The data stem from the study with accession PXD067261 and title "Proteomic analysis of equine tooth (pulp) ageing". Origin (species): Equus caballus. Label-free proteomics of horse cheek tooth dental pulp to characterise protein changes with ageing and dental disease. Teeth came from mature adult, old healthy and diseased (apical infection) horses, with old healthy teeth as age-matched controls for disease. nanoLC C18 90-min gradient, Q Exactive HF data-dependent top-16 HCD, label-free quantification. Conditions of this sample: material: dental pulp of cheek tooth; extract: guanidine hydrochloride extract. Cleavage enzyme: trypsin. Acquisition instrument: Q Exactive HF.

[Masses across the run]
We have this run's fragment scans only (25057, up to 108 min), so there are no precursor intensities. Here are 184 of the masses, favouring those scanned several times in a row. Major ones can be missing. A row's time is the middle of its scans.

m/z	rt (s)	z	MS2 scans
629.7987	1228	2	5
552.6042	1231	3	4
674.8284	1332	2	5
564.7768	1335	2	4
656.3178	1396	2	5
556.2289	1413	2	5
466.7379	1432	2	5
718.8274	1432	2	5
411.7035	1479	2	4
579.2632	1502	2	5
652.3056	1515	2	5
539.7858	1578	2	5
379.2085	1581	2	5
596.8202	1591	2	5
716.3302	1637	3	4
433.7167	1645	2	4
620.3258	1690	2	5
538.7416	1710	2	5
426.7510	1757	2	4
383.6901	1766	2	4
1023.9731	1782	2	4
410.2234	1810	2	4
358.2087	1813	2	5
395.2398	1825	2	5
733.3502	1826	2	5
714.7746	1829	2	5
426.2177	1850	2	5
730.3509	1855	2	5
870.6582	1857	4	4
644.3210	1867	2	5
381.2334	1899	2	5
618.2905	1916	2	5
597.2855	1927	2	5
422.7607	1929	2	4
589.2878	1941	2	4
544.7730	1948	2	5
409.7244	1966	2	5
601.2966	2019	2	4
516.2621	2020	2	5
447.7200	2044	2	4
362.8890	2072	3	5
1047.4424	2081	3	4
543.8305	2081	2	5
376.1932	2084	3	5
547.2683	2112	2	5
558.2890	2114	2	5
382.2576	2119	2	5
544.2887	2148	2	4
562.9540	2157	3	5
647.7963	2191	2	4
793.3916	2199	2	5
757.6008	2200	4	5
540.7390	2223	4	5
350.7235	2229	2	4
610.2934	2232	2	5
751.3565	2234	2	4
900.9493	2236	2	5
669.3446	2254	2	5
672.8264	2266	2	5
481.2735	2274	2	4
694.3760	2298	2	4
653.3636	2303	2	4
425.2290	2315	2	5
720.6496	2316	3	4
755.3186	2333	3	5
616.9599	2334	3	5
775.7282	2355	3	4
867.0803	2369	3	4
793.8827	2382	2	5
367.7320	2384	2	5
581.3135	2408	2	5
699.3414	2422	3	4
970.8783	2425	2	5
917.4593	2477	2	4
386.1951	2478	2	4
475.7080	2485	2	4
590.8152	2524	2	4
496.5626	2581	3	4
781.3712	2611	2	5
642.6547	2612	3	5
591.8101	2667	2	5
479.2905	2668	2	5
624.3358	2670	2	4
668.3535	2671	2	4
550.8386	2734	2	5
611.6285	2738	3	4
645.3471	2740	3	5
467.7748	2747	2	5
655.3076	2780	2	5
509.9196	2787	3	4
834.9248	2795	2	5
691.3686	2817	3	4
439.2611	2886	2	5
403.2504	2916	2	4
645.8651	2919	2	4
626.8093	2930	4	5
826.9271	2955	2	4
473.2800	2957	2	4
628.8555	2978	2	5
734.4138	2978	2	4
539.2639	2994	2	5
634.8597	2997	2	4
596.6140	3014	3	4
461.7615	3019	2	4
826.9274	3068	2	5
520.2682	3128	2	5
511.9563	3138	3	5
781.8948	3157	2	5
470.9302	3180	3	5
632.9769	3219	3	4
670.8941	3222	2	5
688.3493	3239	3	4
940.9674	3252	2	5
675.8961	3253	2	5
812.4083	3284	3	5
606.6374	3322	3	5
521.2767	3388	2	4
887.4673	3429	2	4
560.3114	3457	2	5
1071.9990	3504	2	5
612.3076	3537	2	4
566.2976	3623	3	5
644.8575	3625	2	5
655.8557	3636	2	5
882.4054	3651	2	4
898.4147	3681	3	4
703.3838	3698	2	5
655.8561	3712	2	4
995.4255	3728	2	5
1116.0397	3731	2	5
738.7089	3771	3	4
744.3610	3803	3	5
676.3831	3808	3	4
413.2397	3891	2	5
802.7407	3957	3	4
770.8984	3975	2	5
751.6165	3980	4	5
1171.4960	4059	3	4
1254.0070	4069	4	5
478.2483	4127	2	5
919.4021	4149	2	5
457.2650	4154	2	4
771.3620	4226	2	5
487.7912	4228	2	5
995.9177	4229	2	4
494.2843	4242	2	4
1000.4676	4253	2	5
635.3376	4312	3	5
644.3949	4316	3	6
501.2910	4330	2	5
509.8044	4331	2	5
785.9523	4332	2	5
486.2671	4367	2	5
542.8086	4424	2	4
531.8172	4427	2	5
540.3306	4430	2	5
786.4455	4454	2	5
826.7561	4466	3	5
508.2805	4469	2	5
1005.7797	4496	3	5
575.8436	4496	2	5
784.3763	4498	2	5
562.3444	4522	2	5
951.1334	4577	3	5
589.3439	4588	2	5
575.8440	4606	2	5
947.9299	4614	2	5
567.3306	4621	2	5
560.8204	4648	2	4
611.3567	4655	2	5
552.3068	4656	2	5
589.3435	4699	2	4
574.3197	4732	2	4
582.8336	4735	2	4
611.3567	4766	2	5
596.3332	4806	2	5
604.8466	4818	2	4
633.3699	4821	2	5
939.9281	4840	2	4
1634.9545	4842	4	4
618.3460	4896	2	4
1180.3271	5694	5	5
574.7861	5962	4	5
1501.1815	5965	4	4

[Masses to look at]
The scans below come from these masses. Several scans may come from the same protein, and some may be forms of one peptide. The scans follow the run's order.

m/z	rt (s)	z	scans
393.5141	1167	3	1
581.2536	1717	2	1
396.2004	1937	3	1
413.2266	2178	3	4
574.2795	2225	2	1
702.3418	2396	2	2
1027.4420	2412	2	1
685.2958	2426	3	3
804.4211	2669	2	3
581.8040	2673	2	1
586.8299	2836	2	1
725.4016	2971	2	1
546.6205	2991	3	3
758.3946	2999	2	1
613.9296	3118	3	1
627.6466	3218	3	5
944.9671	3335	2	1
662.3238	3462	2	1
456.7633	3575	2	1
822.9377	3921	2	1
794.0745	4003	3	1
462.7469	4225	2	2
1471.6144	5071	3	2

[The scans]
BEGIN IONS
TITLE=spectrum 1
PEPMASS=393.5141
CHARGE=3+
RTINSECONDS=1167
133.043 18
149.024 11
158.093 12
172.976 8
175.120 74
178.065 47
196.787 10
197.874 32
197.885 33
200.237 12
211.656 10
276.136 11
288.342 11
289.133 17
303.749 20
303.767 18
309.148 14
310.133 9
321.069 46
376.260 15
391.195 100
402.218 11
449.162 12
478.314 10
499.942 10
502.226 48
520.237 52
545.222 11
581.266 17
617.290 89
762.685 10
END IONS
Fragment assignments:
| m/z | ion |
|---|---|
| 175.120 | y1 |
| 391.195 | y3 |
| 520.237 | y4 |
| 617.290 | y5 |
| 309.148 | y5^2+ |
| 321.069 | b2 |
| 449.162 | b3 |
| 158.093 | y1-17 |
| 502.226 | y4-18 |
| 545.222 | b4-17 |
| 133.043 | a1 |
| 289.133 | internal-C[+57.0215]K |
| 402.218 | internal-C[+57.0215]KL |
Suggested sequence: C[+57.0215]C[+57.0215]KLPESER
Reliability: firm
From: Albumin (ALB, P35747)

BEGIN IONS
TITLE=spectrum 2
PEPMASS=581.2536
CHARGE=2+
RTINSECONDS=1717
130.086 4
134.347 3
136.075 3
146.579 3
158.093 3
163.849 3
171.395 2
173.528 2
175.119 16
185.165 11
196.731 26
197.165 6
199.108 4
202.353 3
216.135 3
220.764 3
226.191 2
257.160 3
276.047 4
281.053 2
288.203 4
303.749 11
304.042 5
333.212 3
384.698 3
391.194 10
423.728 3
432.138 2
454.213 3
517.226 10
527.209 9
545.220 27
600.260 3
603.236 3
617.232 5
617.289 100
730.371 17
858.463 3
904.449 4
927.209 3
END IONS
Against scan 1, this peptide measures about 17.03 Da lighter. Shared peaks include that scan's y1, y3 and y5. Shifted by that mass: that scan's b2 to 304.042, b3 to 432.138.
Fragment assignments:
| m/z | ion |
|---|---|
| 175.119 | y1 |
| 391.194 | y3 |
| 617.289 | y5 |
| 730.371 | y6 |
| 858.463 | y7 |
| 304.042 | b2 |
| 432.138 | b3 |
| 545.220 | b4 |
| 158.093 | y1-17 |
| 600.260 | y5-17 |
| 527.209 | b4-18 |
| 276.047 | a2 |
| 517.226 | a4 |
Suggested sequence: C[+39.9949]C[+57.0215]KLPESER
Reliability: good
From: Albumin (ALB, P35747)

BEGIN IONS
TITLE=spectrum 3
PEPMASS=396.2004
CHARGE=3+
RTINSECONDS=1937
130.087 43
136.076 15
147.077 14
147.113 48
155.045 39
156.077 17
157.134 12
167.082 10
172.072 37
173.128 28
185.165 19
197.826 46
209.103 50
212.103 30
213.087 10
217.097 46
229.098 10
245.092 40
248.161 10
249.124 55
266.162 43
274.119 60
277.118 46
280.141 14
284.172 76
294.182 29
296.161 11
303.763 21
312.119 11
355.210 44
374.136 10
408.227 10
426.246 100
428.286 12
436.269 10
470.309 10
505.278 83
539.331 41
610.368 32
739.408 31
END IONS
Fragment assignments:
| m/z | ion |
|---|---|
| 147.113 | y1 |
| 284.172 | y2 |
| 355.210 | y3 |
| 426.246 | y4 |
| 539.331 | y5 |
| 610.368 | y6 |
| 739.408 | y7 |
| 172.072 | b2 |
| 130.087 | y1-17 |
| 266.162 | y2-18 |
| 155.045 | b2-17 |
| 280.141 | internal-AAH |
Suggested sequence: GNFEEALAAHK
Reliability: firm
From: Protein disulfide-isomerase (P4HB, F7B821)

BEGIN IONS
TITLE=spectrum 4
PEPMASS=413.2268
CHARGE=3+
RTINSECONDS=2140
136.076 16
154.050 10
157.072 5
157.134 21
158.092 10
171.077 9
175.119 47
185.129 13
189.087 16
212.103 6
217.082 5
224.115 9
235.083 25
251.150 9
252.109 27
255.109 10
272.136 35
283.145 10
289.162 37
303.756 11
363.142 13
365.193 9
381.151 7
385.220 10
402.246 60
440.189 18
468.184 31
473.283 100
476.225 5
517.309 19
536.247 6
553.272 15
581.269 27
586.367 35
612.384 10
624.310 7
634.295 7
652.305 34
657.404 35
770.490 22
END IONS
Fragment assignments:
| m/z | ion |
|---|---|
| 175.119 | y1 |
| 289.162 | y2 |
| 402.246 | y3 |
| 473.283 | y4 |
| 586.367 | y5 |
| 657.404 | y6 |
| 770.490 | y7 |
| 217.082 | b2 |
| 468.184 | b4 |
| 581.269 | b5 |
| 652.305 | b6 |
| 158.092 | y1-17 |
| 272.136 | y2-17 |
| 385.220 | y3-17 |
| 634.295 | b6-18 |
| 189.087 | a2 |
| 440.189 | a4 |
| 553.272 | a5 |
| 624.310 | a6 |
| 157.134 | internal-LA-28 |
| 185.129 | internal-LA |
| 224.115 | internal-NH-28 |
| 251.150 | internal-HL |
| 252.109 | internal-NH |
| 363.142 | internal-ENH-18 |
| 365.193 | internal-NHL |
| 381.151 | internal-ENH |
Suggested sequence: SENHLALALNR
Reliability: firm
From: Albumin (ALB, P35747)

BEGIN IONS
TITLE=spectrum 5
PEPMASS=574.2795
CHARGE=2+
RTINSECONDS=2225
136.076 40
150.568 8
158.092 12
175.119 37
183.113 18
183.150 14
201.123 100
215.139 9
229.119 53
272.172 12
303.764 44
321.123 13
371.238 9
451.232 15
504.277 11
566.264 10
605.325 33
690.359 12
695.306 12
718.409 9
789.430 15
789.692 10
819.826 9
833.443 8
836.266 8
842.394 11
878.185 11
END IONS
Fragment assignments: nothing assigned
Suggested sequence: no reliable match

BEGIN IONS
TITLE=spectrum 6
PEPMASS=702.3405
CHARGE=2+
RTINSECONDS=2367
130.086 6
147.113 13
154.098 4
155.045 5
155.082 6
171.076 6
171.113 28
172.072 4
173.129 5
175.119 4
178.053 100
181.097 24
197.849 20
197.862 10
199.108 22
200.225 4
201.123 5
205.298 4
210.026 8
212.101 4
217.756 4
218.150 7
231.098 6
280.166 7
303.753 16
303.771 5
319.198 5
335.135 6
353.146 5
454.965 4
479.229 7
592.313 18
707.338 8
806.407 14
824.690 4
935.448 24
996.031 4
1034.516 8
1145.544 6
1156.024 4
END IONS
Fragment assignments:
| m/z | ion |
|---|---|
| 147.113 | y1 |
| 218.150 | y2 |
| 319.198 | y3 |
| 479.229 | y4 |
| 592.313 | y5 |
| 707.338 | y6 |
| 806.407 | y7 |
| 935.448 | y8 |
| 1034.516 | y9 |
| 172.072 | b2 |
| 130.086 | y1-17 |
| 201.123 | y2-17 |
| 155.045 | b2-17 |
| 353.146 | b4-17 |
Suggested sequence: GNPTVEVDLC[+57.0215]TAK
Reliability: good
From: phosphopyruvate hydratase (ENO2, A0A3Q2IB37)

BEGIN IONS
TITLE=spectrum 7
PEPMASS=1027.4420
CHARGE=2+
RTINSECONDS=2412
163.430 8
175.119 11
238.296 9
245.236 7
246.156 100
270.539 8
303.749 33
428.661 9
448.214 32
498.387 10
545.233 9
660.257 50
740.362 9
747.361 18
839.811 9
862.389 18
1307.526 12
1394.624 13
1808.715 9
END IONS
Fragment assignments:
| m/z | ion |
|---|---|
| 175.119 | y1 |
| 246.156 | y2 |
| 448.214 | y4 |
| 747.361 | y7 |
| 862.389 | y8 |
| 1394.624 | y13 |
| 545.233 | b5 |
| 660.257 | b6 |
| 1307.526 | b12 |
| 1808.715 | b17 |
Suggested sequence: GDRSEDFGVNDDLADSDAR
Reliability: good
From: Annexin A1 (ANXA1, Q8HZM6)

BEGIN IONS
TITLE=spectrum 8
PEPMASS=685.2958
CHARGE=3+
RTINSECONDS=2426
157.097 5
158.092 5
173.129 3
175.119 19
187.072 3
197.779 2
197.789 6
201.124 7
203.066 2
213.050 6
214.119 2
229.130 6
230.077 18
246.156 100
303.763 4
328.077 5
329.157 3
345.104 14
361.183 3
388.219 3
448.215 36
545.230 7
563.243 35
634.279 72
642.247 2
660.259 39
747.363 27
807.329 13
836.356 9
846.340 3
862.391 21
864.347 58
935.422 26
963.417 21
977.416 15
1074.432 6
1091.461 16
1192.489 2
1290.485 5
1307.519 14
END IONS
Same neutral mass as scan 7, at another charge and at about the same time. Recurring here: scan 7's b5, b6, b12, y1, y2, y4, y7 and y8.
Fragment assignments:
| m/z | ion |
|---|---|
| 175.119 | y1 |
| 246.156 | y2 |
| 361.183 | y3 |
| 448.215 | y4 |
| 563.243 | y5 |
| 634.279 | y6 |
| 747.363 | y7 |
| 862.391 | y8 |
| 977.416 | y9 |
| 1091.461 | y10 |
| 329.157 | b3 |
| 545.230 | b5 |
| 660.259 | b6 |
| 807.329 | b7 |
| 864.347 | b8 |
| 963.417 | b9 |
| 1192.489 | b11 |
| 1307.519 | b12 |
| 158.092 | y1-17 |
| 229.130 | y2-17 |
| 1074.432 | y10-17 |
| 642.247 | b6-18 |
| 846.340 | b8-18 |
| 1290.485 | b12-17 |
| 836.356 | a8 |
| 935.422 | a9 |
| 157.097 | internal-GV |
| 187.072 | internal-AD |
| 203.066 | internal-DS |
| 214.119 | internal-VN |
| 230.077 | internal-ND |
| 345.104 | internal-NDD |
Suggested sequence: GDRSEDFGVNDDLADSDAR
Reliability: firm
From: Annexin A1 (ANXA1, Q8HZM6)

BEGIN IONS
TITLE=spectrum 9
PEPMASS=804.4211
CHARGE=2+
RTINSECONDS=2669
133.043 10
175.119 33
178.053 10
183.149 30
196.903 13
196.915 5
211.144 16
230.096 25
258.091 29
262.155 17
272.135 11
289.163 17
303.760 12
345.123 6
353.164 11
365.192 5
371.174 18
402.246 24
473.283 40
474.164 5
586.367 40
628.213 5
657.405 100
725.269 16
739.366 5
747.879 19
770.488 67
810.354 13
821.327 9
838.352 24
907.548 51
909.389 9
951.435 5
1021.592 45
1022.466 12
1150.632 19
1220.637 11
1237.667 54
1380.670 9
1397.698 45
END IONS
Compared with scan 4, the neutral mass is about 370.17 Da heavier. Recurring here: scan 4's y1, y2, y3, y4, y5, y6 and y7. Moved by the same mass: that scan's b4 to 838.352 (b7 here), b5 to 951.435 (b8 here), b6 to 1022.466 (b9 here).
Fragment assignments:
| m/z | ion |
|---|---|
| 175.119 | y1 |
| 289.163 | y2 |
| 402.246 | y3 |
| 473.283 | y4 |
| 586.367 | y5 |
| 657.405 | y6 |
| 770.488 | y7 |
| 907.548 | y8 |
| 1021.592 | y9 |
| 1150.632 | y10 |
| 1237.667 | y11 |
| 1397.698 | y12 |
| 747.879 | y13^2+ |
| 211.144 | b2 |
| 371.174 | b3 |
| 838.352 | b7 |
| 951.435 | b8 |
| 1022.466 | b9 |
| 272.135 | y2-17 |
| 1220.637 | y11-17 |
| 1380.670 | y12-17 |
| 739.366 | y13-17^2+ |
| 353.164 | b3-18 |
| 821.327 | b7-17 |
| 183.149 | a2 |
| 810.354 | a7 |
| 230.096 | internal-PC[+57.0215]-28 |
| 258.091 | internal-PC[+57.0215] |
| 345.123 | internal-PC[+57.0215]S |
| 365.192 | internal-NHL |
| 474.164 | internal-PC[+57.0215]SE |
| 725.269 | internal-PC[+57.0215]SENH |
| 133.043 | immonium C(cam) |
Suggested sequence: LPC[+57.0215]SENHLALALNR
Reliability: firm
From: Albumin (ALB, P35747)

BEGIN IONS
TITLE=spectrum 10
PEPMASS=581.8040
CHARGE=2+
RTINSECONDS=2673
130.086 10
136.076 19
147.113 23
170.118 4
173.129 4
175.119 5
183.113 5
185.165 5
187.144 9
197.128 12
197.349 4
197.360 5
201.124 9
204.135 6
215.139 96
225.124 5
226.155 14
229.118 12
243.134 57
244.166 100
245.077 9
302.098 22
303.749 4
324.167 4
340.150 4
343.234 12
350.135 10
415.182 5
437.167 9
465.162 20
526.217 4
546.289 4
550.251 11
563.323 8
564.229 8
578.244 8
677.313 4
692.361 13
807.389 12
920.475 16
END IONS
Fragment assignments:
| m/z | ion |
|---|---|
| 147.113 | y1 |
| 244.166 | y2 |
| 343.234 | y3 |
| 563.323 | y5 |
| 692.361 | y6 |
| 807.389 | y7 |
| 920.475 | y8 |
| 243.134 | b2 |
| 130.086 | y1-17 |
| 226.155 | y2-18 |
| 546.289 | y5-17 |
| 225.124 | b2-18 |
| 215.139 | a2 |
| 197.128 | internal-VP |
| 201.124 | internal-LD-28 |
| 229.118 | internal-LD |
| 245.077 | internal-DE |
| 302.098 | internal-DEG |
| 350.135 | internal-EGY |
| 415.182 | internal-LDEG |
| 465.162 | internal-DEGY |
| 136.076 | immonium Y |
Suggested sequence: LELDEGYVPK
Reliability: firm
From: Albumin (ALB, P35747)

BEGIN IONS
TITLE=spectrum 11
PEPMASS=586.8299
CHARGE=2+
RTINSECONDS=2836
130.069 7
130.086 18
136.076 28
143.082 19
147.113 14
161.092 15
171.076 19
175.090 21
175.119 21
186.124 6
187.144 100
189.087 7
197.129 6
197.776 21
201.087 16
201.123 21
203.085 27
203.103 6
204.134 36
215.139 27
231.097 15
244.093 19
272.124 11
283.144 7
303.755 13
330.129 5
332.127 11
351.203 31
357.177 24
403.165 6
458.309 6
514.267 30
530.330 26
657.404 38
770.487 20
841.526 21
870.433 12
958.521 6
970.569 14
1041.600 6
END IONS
Fragment assignments:
| m/z | ion |
|---|---|
| 175.119 | y1 |
| 458.309 | y4 |
| 657.404 | y6 |
| 770.487 | y7 |
| 841.526 | y8 |
| 970.569 | y9 |
| 1041.600 | y10 |
| 203.085 | b2 |
| 332.127 | b3 |
| 403.165 | b4 |
| 175.090 | a2 |
| 272.124 | internal-AEA |
Suggested sequence: MAEAIAQGLIR
Reliability: firm
From: Pyrroline-5-carboxylate reductase (PYCR3, F6UGK7)

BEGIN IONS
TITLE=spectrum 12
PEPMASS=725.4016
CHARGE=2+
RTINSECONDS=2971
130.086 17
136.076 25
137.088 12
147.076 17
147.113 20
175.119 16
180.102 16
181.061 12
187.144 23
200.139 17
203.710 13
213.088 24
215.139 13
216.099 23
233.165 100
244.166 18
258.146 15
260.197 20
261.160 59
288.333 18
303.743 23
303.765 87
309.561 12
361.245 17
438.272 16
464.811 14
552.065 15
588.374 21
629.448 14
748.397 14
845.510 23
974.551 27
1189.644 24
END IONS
Fragment assignments:
| m/z | ion |
|---|---|
| 147.113 | y1 |
| 260.197 | y2 |
| 361.245 | y3 |
| 588.374 | y5 |
| 845.510 | y8 |
| 974.551 | y9 |
| 1189.644 | y11 |
| 261.160 | b2 |
| 130.086 | y1-17 |
| 233.165 | a2 |
| 187.144 | internal-TL-28 |
| 215.139 | internal-TL |
| 216.099 | internal-SQ |
| 258.146 | internal-SGI |
Suggested sequence: FLSQESGIVQTLK
Reliability: firm
From: Rho GTPase-activating protein 18 (ARHGAP18, A0A3Q2HTR2)

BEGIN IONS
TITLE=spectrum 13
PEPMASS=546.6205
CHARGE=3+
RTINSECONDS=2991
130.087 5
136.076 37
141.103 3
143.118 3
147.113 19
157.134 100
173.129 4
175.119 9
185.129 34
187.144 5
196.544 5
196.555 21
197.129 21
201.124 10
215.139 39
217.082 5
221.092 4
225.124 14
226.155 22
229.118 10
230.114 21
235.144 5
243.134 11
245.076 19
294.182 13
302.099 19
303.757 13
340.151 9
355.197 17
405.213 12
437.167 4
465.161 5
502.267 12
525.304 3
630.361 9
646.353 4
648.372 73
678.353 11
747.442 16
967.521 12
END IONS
Fragment assignments:
| m/z | ion |
|---|---|
| 147.113 | y1 |
| 294.182 | y2 |
| 648.372 | y5 |
| 747.442 | y6 |
| 967.521 | y8 |
| 185.129 | b2 |
| 130.087 | y1-17 |
| 405.213 | y3-18 |
| 630.361 | y5-18 |
| 157.134 | a2 |
| 197.129 | internal-VP |
| 201.124 | internal-LD-28 |
| 215.139 | internal-LE-28 |
| 217.082 | internal-DE-28 |
| 221.092 | internal-GY |
| 225.124 | internal-LE-18 |
| 226.155 | internal-PK |
| 229.118 | internal-LD |
| 243.134 | internal-LE |
| 245.076 | internal-DE |
| 302.099 | internal-DEG |
| 355.197 | internal-PKE |
| 465.161 | internal-DEGY |
| 502.267 | internal-PKEF |
| 136.076 | immonium Y |
Suggested sequence: ALELDEGYVPKEFK
Reliability: good
From: Albumin (ALB, P35747)

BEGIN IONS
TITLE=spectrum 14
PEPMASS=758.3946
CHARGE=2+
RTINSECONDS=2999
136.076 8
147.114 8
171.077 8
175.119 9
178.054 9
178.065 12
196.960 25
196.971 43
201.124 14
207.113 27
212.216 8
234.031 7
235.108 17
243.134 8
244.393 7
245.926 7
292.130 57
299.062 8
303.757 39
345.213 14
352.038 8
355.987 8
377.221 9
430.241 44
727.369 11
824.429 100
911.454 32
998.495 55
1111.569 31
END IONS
Fragment assignments:
| m/z | ion |
|---|---|
| 175.119 | y1 |
| 430.241 | y4 |
| 727.369 | y7 |
| 824.429 | y8 |
| 911.454 | y9 |
| 998.495 | y10 |
| 1111.569 | y11 |
| 235.108 | b2 |
| 292.130 | b3 |
| 207.113 | a2 |
| 201.124 | internal-LS |
Suggested sequence: SFGLLSSPPAEPASR
Reliability: firm
From: Myelin protein P0 (MPZ, A0A9L0TH27)

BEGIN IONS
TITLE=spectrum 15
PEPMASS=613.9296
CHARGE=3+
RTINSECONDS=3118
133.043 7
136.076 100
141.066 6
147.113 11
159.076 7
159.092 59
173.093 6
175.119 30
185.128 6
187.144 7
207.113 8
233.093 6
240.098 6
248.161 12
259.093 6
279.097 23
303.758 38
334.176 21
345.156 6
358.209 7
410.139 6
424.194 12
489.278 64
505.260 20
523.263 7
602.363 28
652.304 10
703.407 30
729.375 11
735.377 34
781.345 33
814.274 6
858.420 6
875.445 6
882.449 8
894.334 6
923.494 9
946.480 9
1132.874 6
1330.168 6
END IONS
Fragment assignments:
| m/z | ion |
|---|---|
| 175.119 | y1 |
| 489.278 | y4 |
| 602.363 | y5 |
| 703.407 | y6 |
| 923.494 | y8 |
| 781.345 | y13^2+ |
| 279.097 | b2 |
| 410.139 | b3 |
| 133.043 | immonium C(cam) |
| 136.076 | immonium Y |
Suggested sequence: YDMMTDC[+57.0215]GYTISQVR
Reliability: firm
From: Olfactomedin like 3 (OLFML3, A0A5F5PWX1)

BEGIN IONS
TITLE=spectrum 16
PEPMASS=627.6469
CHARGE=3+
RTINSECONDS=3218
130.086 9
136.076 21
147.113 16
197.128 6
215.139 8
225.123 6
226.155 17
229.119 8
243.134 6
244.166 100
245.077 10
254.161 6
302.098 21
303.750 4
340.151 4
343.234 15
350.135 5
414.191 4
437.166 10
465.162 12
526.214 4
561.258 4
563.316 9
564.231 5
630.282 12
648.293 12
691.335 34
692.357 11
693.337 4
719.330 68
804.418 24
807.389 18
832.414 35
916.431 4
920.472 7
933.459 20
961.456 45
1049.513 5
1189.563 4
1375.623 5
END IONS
Relative to scan 10, this peptide measures about 718.33 Da heavier. The peaks in common include scan 10's y1, y2, y3, y5, y6, y7 and y8. Shifted by that mass: that scan's b2 to 961.456 (b8 here).
Fragment assignments:
| m/z | ion |
|---|---|
| 147.113 | y1 |
| 244.166 | y2 |
| 343.234 | y3 |
| 563.316 | y5 |
| 692.357 | y6 |
| 807.389 | y7 |
| 920.472 | y8 |
| 1049.513 | y9 |
| 254.161 | b2 |
| 414.191 | b3 |
| 561.258 | b4 |
| 648.293 | b5 |
| 719.330 | b6 |
| 832.414 | b7 |
| 961.456 | b8 |
| 1189.563 | b10 |
| 1375.623 | b12 |
| 130.086 | y1-17 |
| 226.155 | y2-18 |
| 630.282 | b5-18 |
| 691.335 | a6 |
| 804.418 | a7 |
| 933.459 | a8 |
| 197.128 | internal-VP |
| 215.139 | internal-LE-28 |
| 225.123 | internal-LE-18 |
| 229.119 | internal-LD |
| 243.134 | internal-LE |
| 245.077 | internal-DE |
| 302.098 | internal-DEG |
| 350.135 | internal-EGY |
| 465.162 | internal-DEGY |
| 136.076 | immonium Y |
Suggested sequence: RPC[+57.0215]FSALELDEGYVPK
Reliability: firm
From: Albumin (ALB, P35747)

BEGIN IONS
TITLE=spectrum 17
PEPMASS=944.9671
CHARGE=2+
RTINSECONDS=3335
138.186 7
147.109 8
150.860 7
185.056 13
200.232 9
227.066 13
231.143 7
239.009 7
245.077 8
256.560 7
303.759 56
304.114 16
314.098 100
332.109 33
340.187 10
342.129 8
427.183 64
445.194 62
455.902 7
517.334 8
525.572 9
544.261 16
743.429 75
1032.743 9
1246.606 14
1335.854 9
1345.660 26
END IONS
Fragment assignments:
| m/z | ion |
|---|---|
| 517.334 | y4 |
| 743.429 | y6 |
| 1246.606 | y10 |
| 1345.660 | y11 |
| 245.077 | b2 |
| 332.109 | b3 |
| 445.194 | b4 |
| 544.261 | b5 |
| 227.066 | b2-18 |
| 314.098 | b3-18 |
| 427.183 | b4-18 |
| 304.114 | a3 |
| 340.187 | internal-PEL |
| 342.129 | internal-DPE |
Suggested sequence: [+42.0106]-SDSLVVC[+57.0215]EVDPELKEK
Reliability: good
From: Glia maturation factor gamma (GMFG, A0A3Q2HNJ9)

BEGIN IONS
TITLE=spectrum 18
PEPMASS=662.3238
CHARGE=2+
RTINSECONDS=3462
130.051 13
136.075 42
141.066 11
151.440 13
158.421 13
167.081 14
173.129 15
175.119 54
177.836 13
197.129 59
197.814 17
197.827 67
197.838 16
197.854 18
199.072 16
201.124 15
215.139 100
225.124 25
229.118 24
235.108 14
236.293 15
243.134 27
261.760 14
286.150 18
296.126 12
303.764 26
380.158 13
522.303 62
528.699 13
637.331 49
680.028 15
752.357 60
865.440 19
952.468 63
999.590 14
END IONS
Fragment assignments:
| m/z | ion |
|---|---|
| 175.119 | y1 |
| 522.303 | y4 |
| 637.331 | y5 |
| 752.357 | y6 |
| 865.440 | y7 |
| 952.468 | y8 |
| 243.134 | b2 |
| 225.124 | b2-18 |
| 215.139 | a2 |
| 173.129 | internal-SL-28 |
| 201.124 | internal-SL |
| 229.118 | internal-LD |
Suggested sequence: ELESLDDVFTR
Reliability: firm
From: Neudesin (NENF, F7DSF7)

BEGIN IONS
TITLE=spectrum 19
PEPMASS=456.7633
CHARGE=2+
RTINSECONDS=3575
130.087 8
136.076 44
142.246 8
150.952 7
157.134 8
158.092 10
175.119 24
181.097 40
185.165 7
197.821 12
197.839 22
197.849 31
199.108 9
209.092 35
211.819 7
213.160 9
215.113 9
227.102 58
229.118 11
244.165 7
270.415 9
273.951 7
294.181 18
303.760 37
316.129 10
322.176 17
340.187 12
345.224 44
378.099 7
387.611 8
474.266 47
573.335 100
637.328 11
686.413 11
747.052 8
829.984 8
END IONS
Fragment assignments:
| m/z | ion |
|---|---|
| 175.119 | y1 |
| 345.224 | y3 |
| 474.266 | y4 |
| 573.335 | y5 |
| 686.413 | y6 |
| 227.102 | b2 |
| 340.187 | b3 |
| 158.092 | y1-17 |
| 215.113 | y2-17 |
| 209.092 | b2-18 |
| 322.176 | b3-18 |
| 199.108 | a2 |
| 185.165 | internal-IV-28 |
| 213.160 | internal-IV |
| 229.118 | internal-VE |
Suggested sequence: EPIVELGR
Reliability: firm
From: mitogen-activated protein kinase kinase (MAP2K6, A0A3Q2HTP6)

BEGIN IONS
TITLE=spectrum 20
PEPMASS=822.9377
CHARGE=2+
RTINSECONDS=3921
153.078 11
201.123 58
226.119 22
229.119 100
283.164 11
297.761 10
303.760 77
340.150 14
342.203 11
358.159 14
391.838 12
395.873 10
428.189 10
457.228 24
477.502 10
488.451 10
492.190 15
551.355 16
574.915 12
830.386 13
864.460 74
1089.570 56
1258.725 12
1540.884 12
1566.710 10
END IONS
Fragment assignments:
| m/z | ion |
|---|---|
| 864.460 | y7 |
| 1089.570 | y9 |
| 229.119 | b2 |
| 342.203 | b3 |
| 457.228 | b4 |
| 201.123 | a2 |
| 226.119 | internal-PQ |
| 340.150 | internal-ELD-18 |
| 358.159 | internal-ELD |
| 492.190 | internal-PC[+57.0215]SF |
Suggested sequence: VELDVPQPC[+57.0215]SFILK
Reliability: good
From: Apolipoprotein B (APOB, A0A3Q2HRX3)

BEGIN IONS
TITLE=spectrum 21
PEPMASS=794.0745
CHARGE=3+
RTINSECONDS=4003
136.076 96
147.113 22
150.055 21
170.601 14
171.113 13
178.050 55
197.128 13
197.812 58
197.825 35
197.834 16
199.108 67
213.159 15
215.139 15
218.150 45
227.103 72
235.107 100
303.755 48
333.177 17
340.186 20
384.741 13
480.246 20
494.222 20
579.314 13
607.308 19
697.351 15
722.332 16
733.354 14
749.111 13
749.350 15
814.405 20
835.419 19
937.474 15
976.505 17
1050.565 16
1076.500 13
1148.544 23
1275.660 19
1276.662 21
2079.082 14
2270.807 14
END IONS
Fragment assignments:
| m/z | ion |
|---|---|
| 147.113 | y1 |
| 218.150 | y2 |
| 333.177 | y3 |
| 480.246 | y4 |
| 579.314 | y5 |
| 340.186 | internal-PEL |
| 136.076 | immonium Y |
Suggested sequence: GSQQYRALTVPELTQ[+0.9840]QVFDAK
Reliability: speculative
Also possible: GSQQYRALTVPELTQQ[+0.9840]VFDAK [speculative]; GSQ[+0.9840]QYRALTVPELTQQVFDAK [speculative]; GSQQ[+0.9840]YRALTVPELTQQVFDAK [speculative]
From: a variant or close relative of Tubulin beta chain (TUBB4A, A0A3Q2H3R5), if the peptide is right

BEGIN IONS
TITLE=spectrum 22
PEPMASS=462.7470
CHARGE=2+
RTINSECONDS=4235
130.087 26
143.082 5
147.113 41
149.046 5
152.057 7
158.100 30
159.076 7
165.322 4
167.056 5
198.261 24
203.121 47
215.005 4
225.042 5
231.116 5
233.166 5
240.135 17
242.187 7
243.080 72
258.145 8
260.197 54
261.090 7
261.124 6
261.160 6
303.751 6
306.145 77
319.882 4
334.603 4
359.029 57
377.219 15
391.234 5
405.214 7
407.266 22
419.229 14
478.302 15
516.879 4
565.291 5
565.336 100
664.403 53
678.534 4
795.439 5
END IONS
Fragment assignments:
| m/z | ion |
|---|---|
| 147.113 | y1 |
| 260.197 | y2 |
| 407.266 | y3 |
| 478.302 | y4 |
| 565.336 | y5 |
| 664.403 | y6 |
| 795.439 | y7 |
| 261.090 | b2 |
| 130.087 | y1-17 |
| 242.187 | y2-18 |
| 243.080 | b2-18 |
| 159.076 | internal-SA |
| 203.121 | internal-MV-28 |
| 231.116 | internal-MV |
| 233.166 | internal-FL-28 |
| 240.135 | internal-VSA-18 |
| 258.145 | internal-VSA |
| 261.160 | internal-FL |
| 306.145 | internal-SAF |
| 405.214 | internal-VSAF |
| 419.229 | internal-SAFL |
Suggested sequence: [+42.0106]-SMVSAFLK
Reliability: firm
From: Annexin A1 (ANXA1, Q8HZM6)

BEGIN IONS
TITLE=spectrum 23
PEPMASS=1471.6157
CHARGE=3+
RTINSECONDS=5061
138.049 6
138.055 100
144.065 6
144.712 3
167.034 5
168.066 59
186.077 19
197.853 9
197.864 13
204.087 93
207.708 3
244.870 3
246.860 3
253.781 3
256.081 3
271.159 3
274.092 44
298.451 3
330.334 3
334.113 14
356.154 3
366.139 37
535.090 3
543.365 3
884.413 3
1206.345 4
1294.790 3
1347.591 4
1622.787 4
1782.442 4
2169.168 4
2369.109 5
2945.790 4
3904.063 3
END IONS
Fragment assignments: nothing assigned
Suggested sequence: unknown

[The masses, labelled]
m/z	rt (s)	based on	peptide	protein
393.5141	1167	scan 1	C[+57.0215]C[+57.0215]KLPESER	ALB
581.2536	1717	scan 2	C[+39.9949]C[+57.0215]KLPESER	ALB
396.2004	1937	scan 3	GNFEEALAAHK	P4HB
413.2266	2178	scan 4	SENHLALALNR	ALB
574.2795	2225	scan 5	no label	-
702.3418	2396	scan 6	GNPTVEVDLC[+57.0215]TAK	ENO2
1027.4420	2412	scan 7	GDRSEDFGVNDDLADSDAR	ANXA1
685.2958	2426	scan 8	GDRSEDFGVNDDLADSDAR	ANXA1
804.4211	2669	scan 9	LPC[+57.0215]SENHLALALNR	ALB
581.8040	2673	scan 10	LELDEGYVPK	ALB
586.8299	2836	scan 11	MAEAIAQGLIR	PYCR3
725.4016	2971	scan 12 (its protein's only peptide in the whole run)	FLSQESGIVQTLK	ARHGAP18 (rests on one peptide)
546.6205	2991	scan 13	ALELDEGYVPKEFK	ALB
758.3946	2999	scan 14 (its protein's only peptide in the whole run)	SFGLLSSPPAEPASR	MPZ (rests on one peptide)
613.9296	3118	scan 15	YDMMTDC[+57.0215]GYTISQVR	OLFML3
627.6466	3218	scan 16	RPC[+57.0215]FSALELDEGYVPK	ALB
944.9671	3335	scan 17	[+42.0106]-SDSLVVC[+57.0215]EVDPELKEK	GMFG
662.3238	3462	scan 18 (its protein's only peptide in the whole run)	ELESLDDVFTR	NENF (rests on one peptide)
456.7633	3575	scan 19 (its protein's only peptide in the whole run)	EPIVELGR	MAP2K6 (rests on one peptide)
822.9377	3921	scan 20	VELDVPQPC[+57.0215]SFILK	APOB
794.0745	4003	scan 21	GSQQYRALTVPELTQ[+0.9840]QVFDAK (only a guess)	a variant or close relative of TUBB4A, if the peptide is right
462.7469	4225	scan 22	[+42.0106]-SMVSAFLK	ANXA1
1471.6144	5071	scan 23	no label	-

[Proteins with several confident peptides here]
- Scans 1, 2, 4, 9, 10, 13 and 16: 6 peptides of Albumin (ALB, P35747). These scans cover residues 460-482 and 508-526 of its 607 residues.
- Scans 7, 8 and 22: 2 peptides of Annexin A1 (ANXA1, Q8HZM6). These scans cover residues 2-9 and 186-204 of its 346 residues.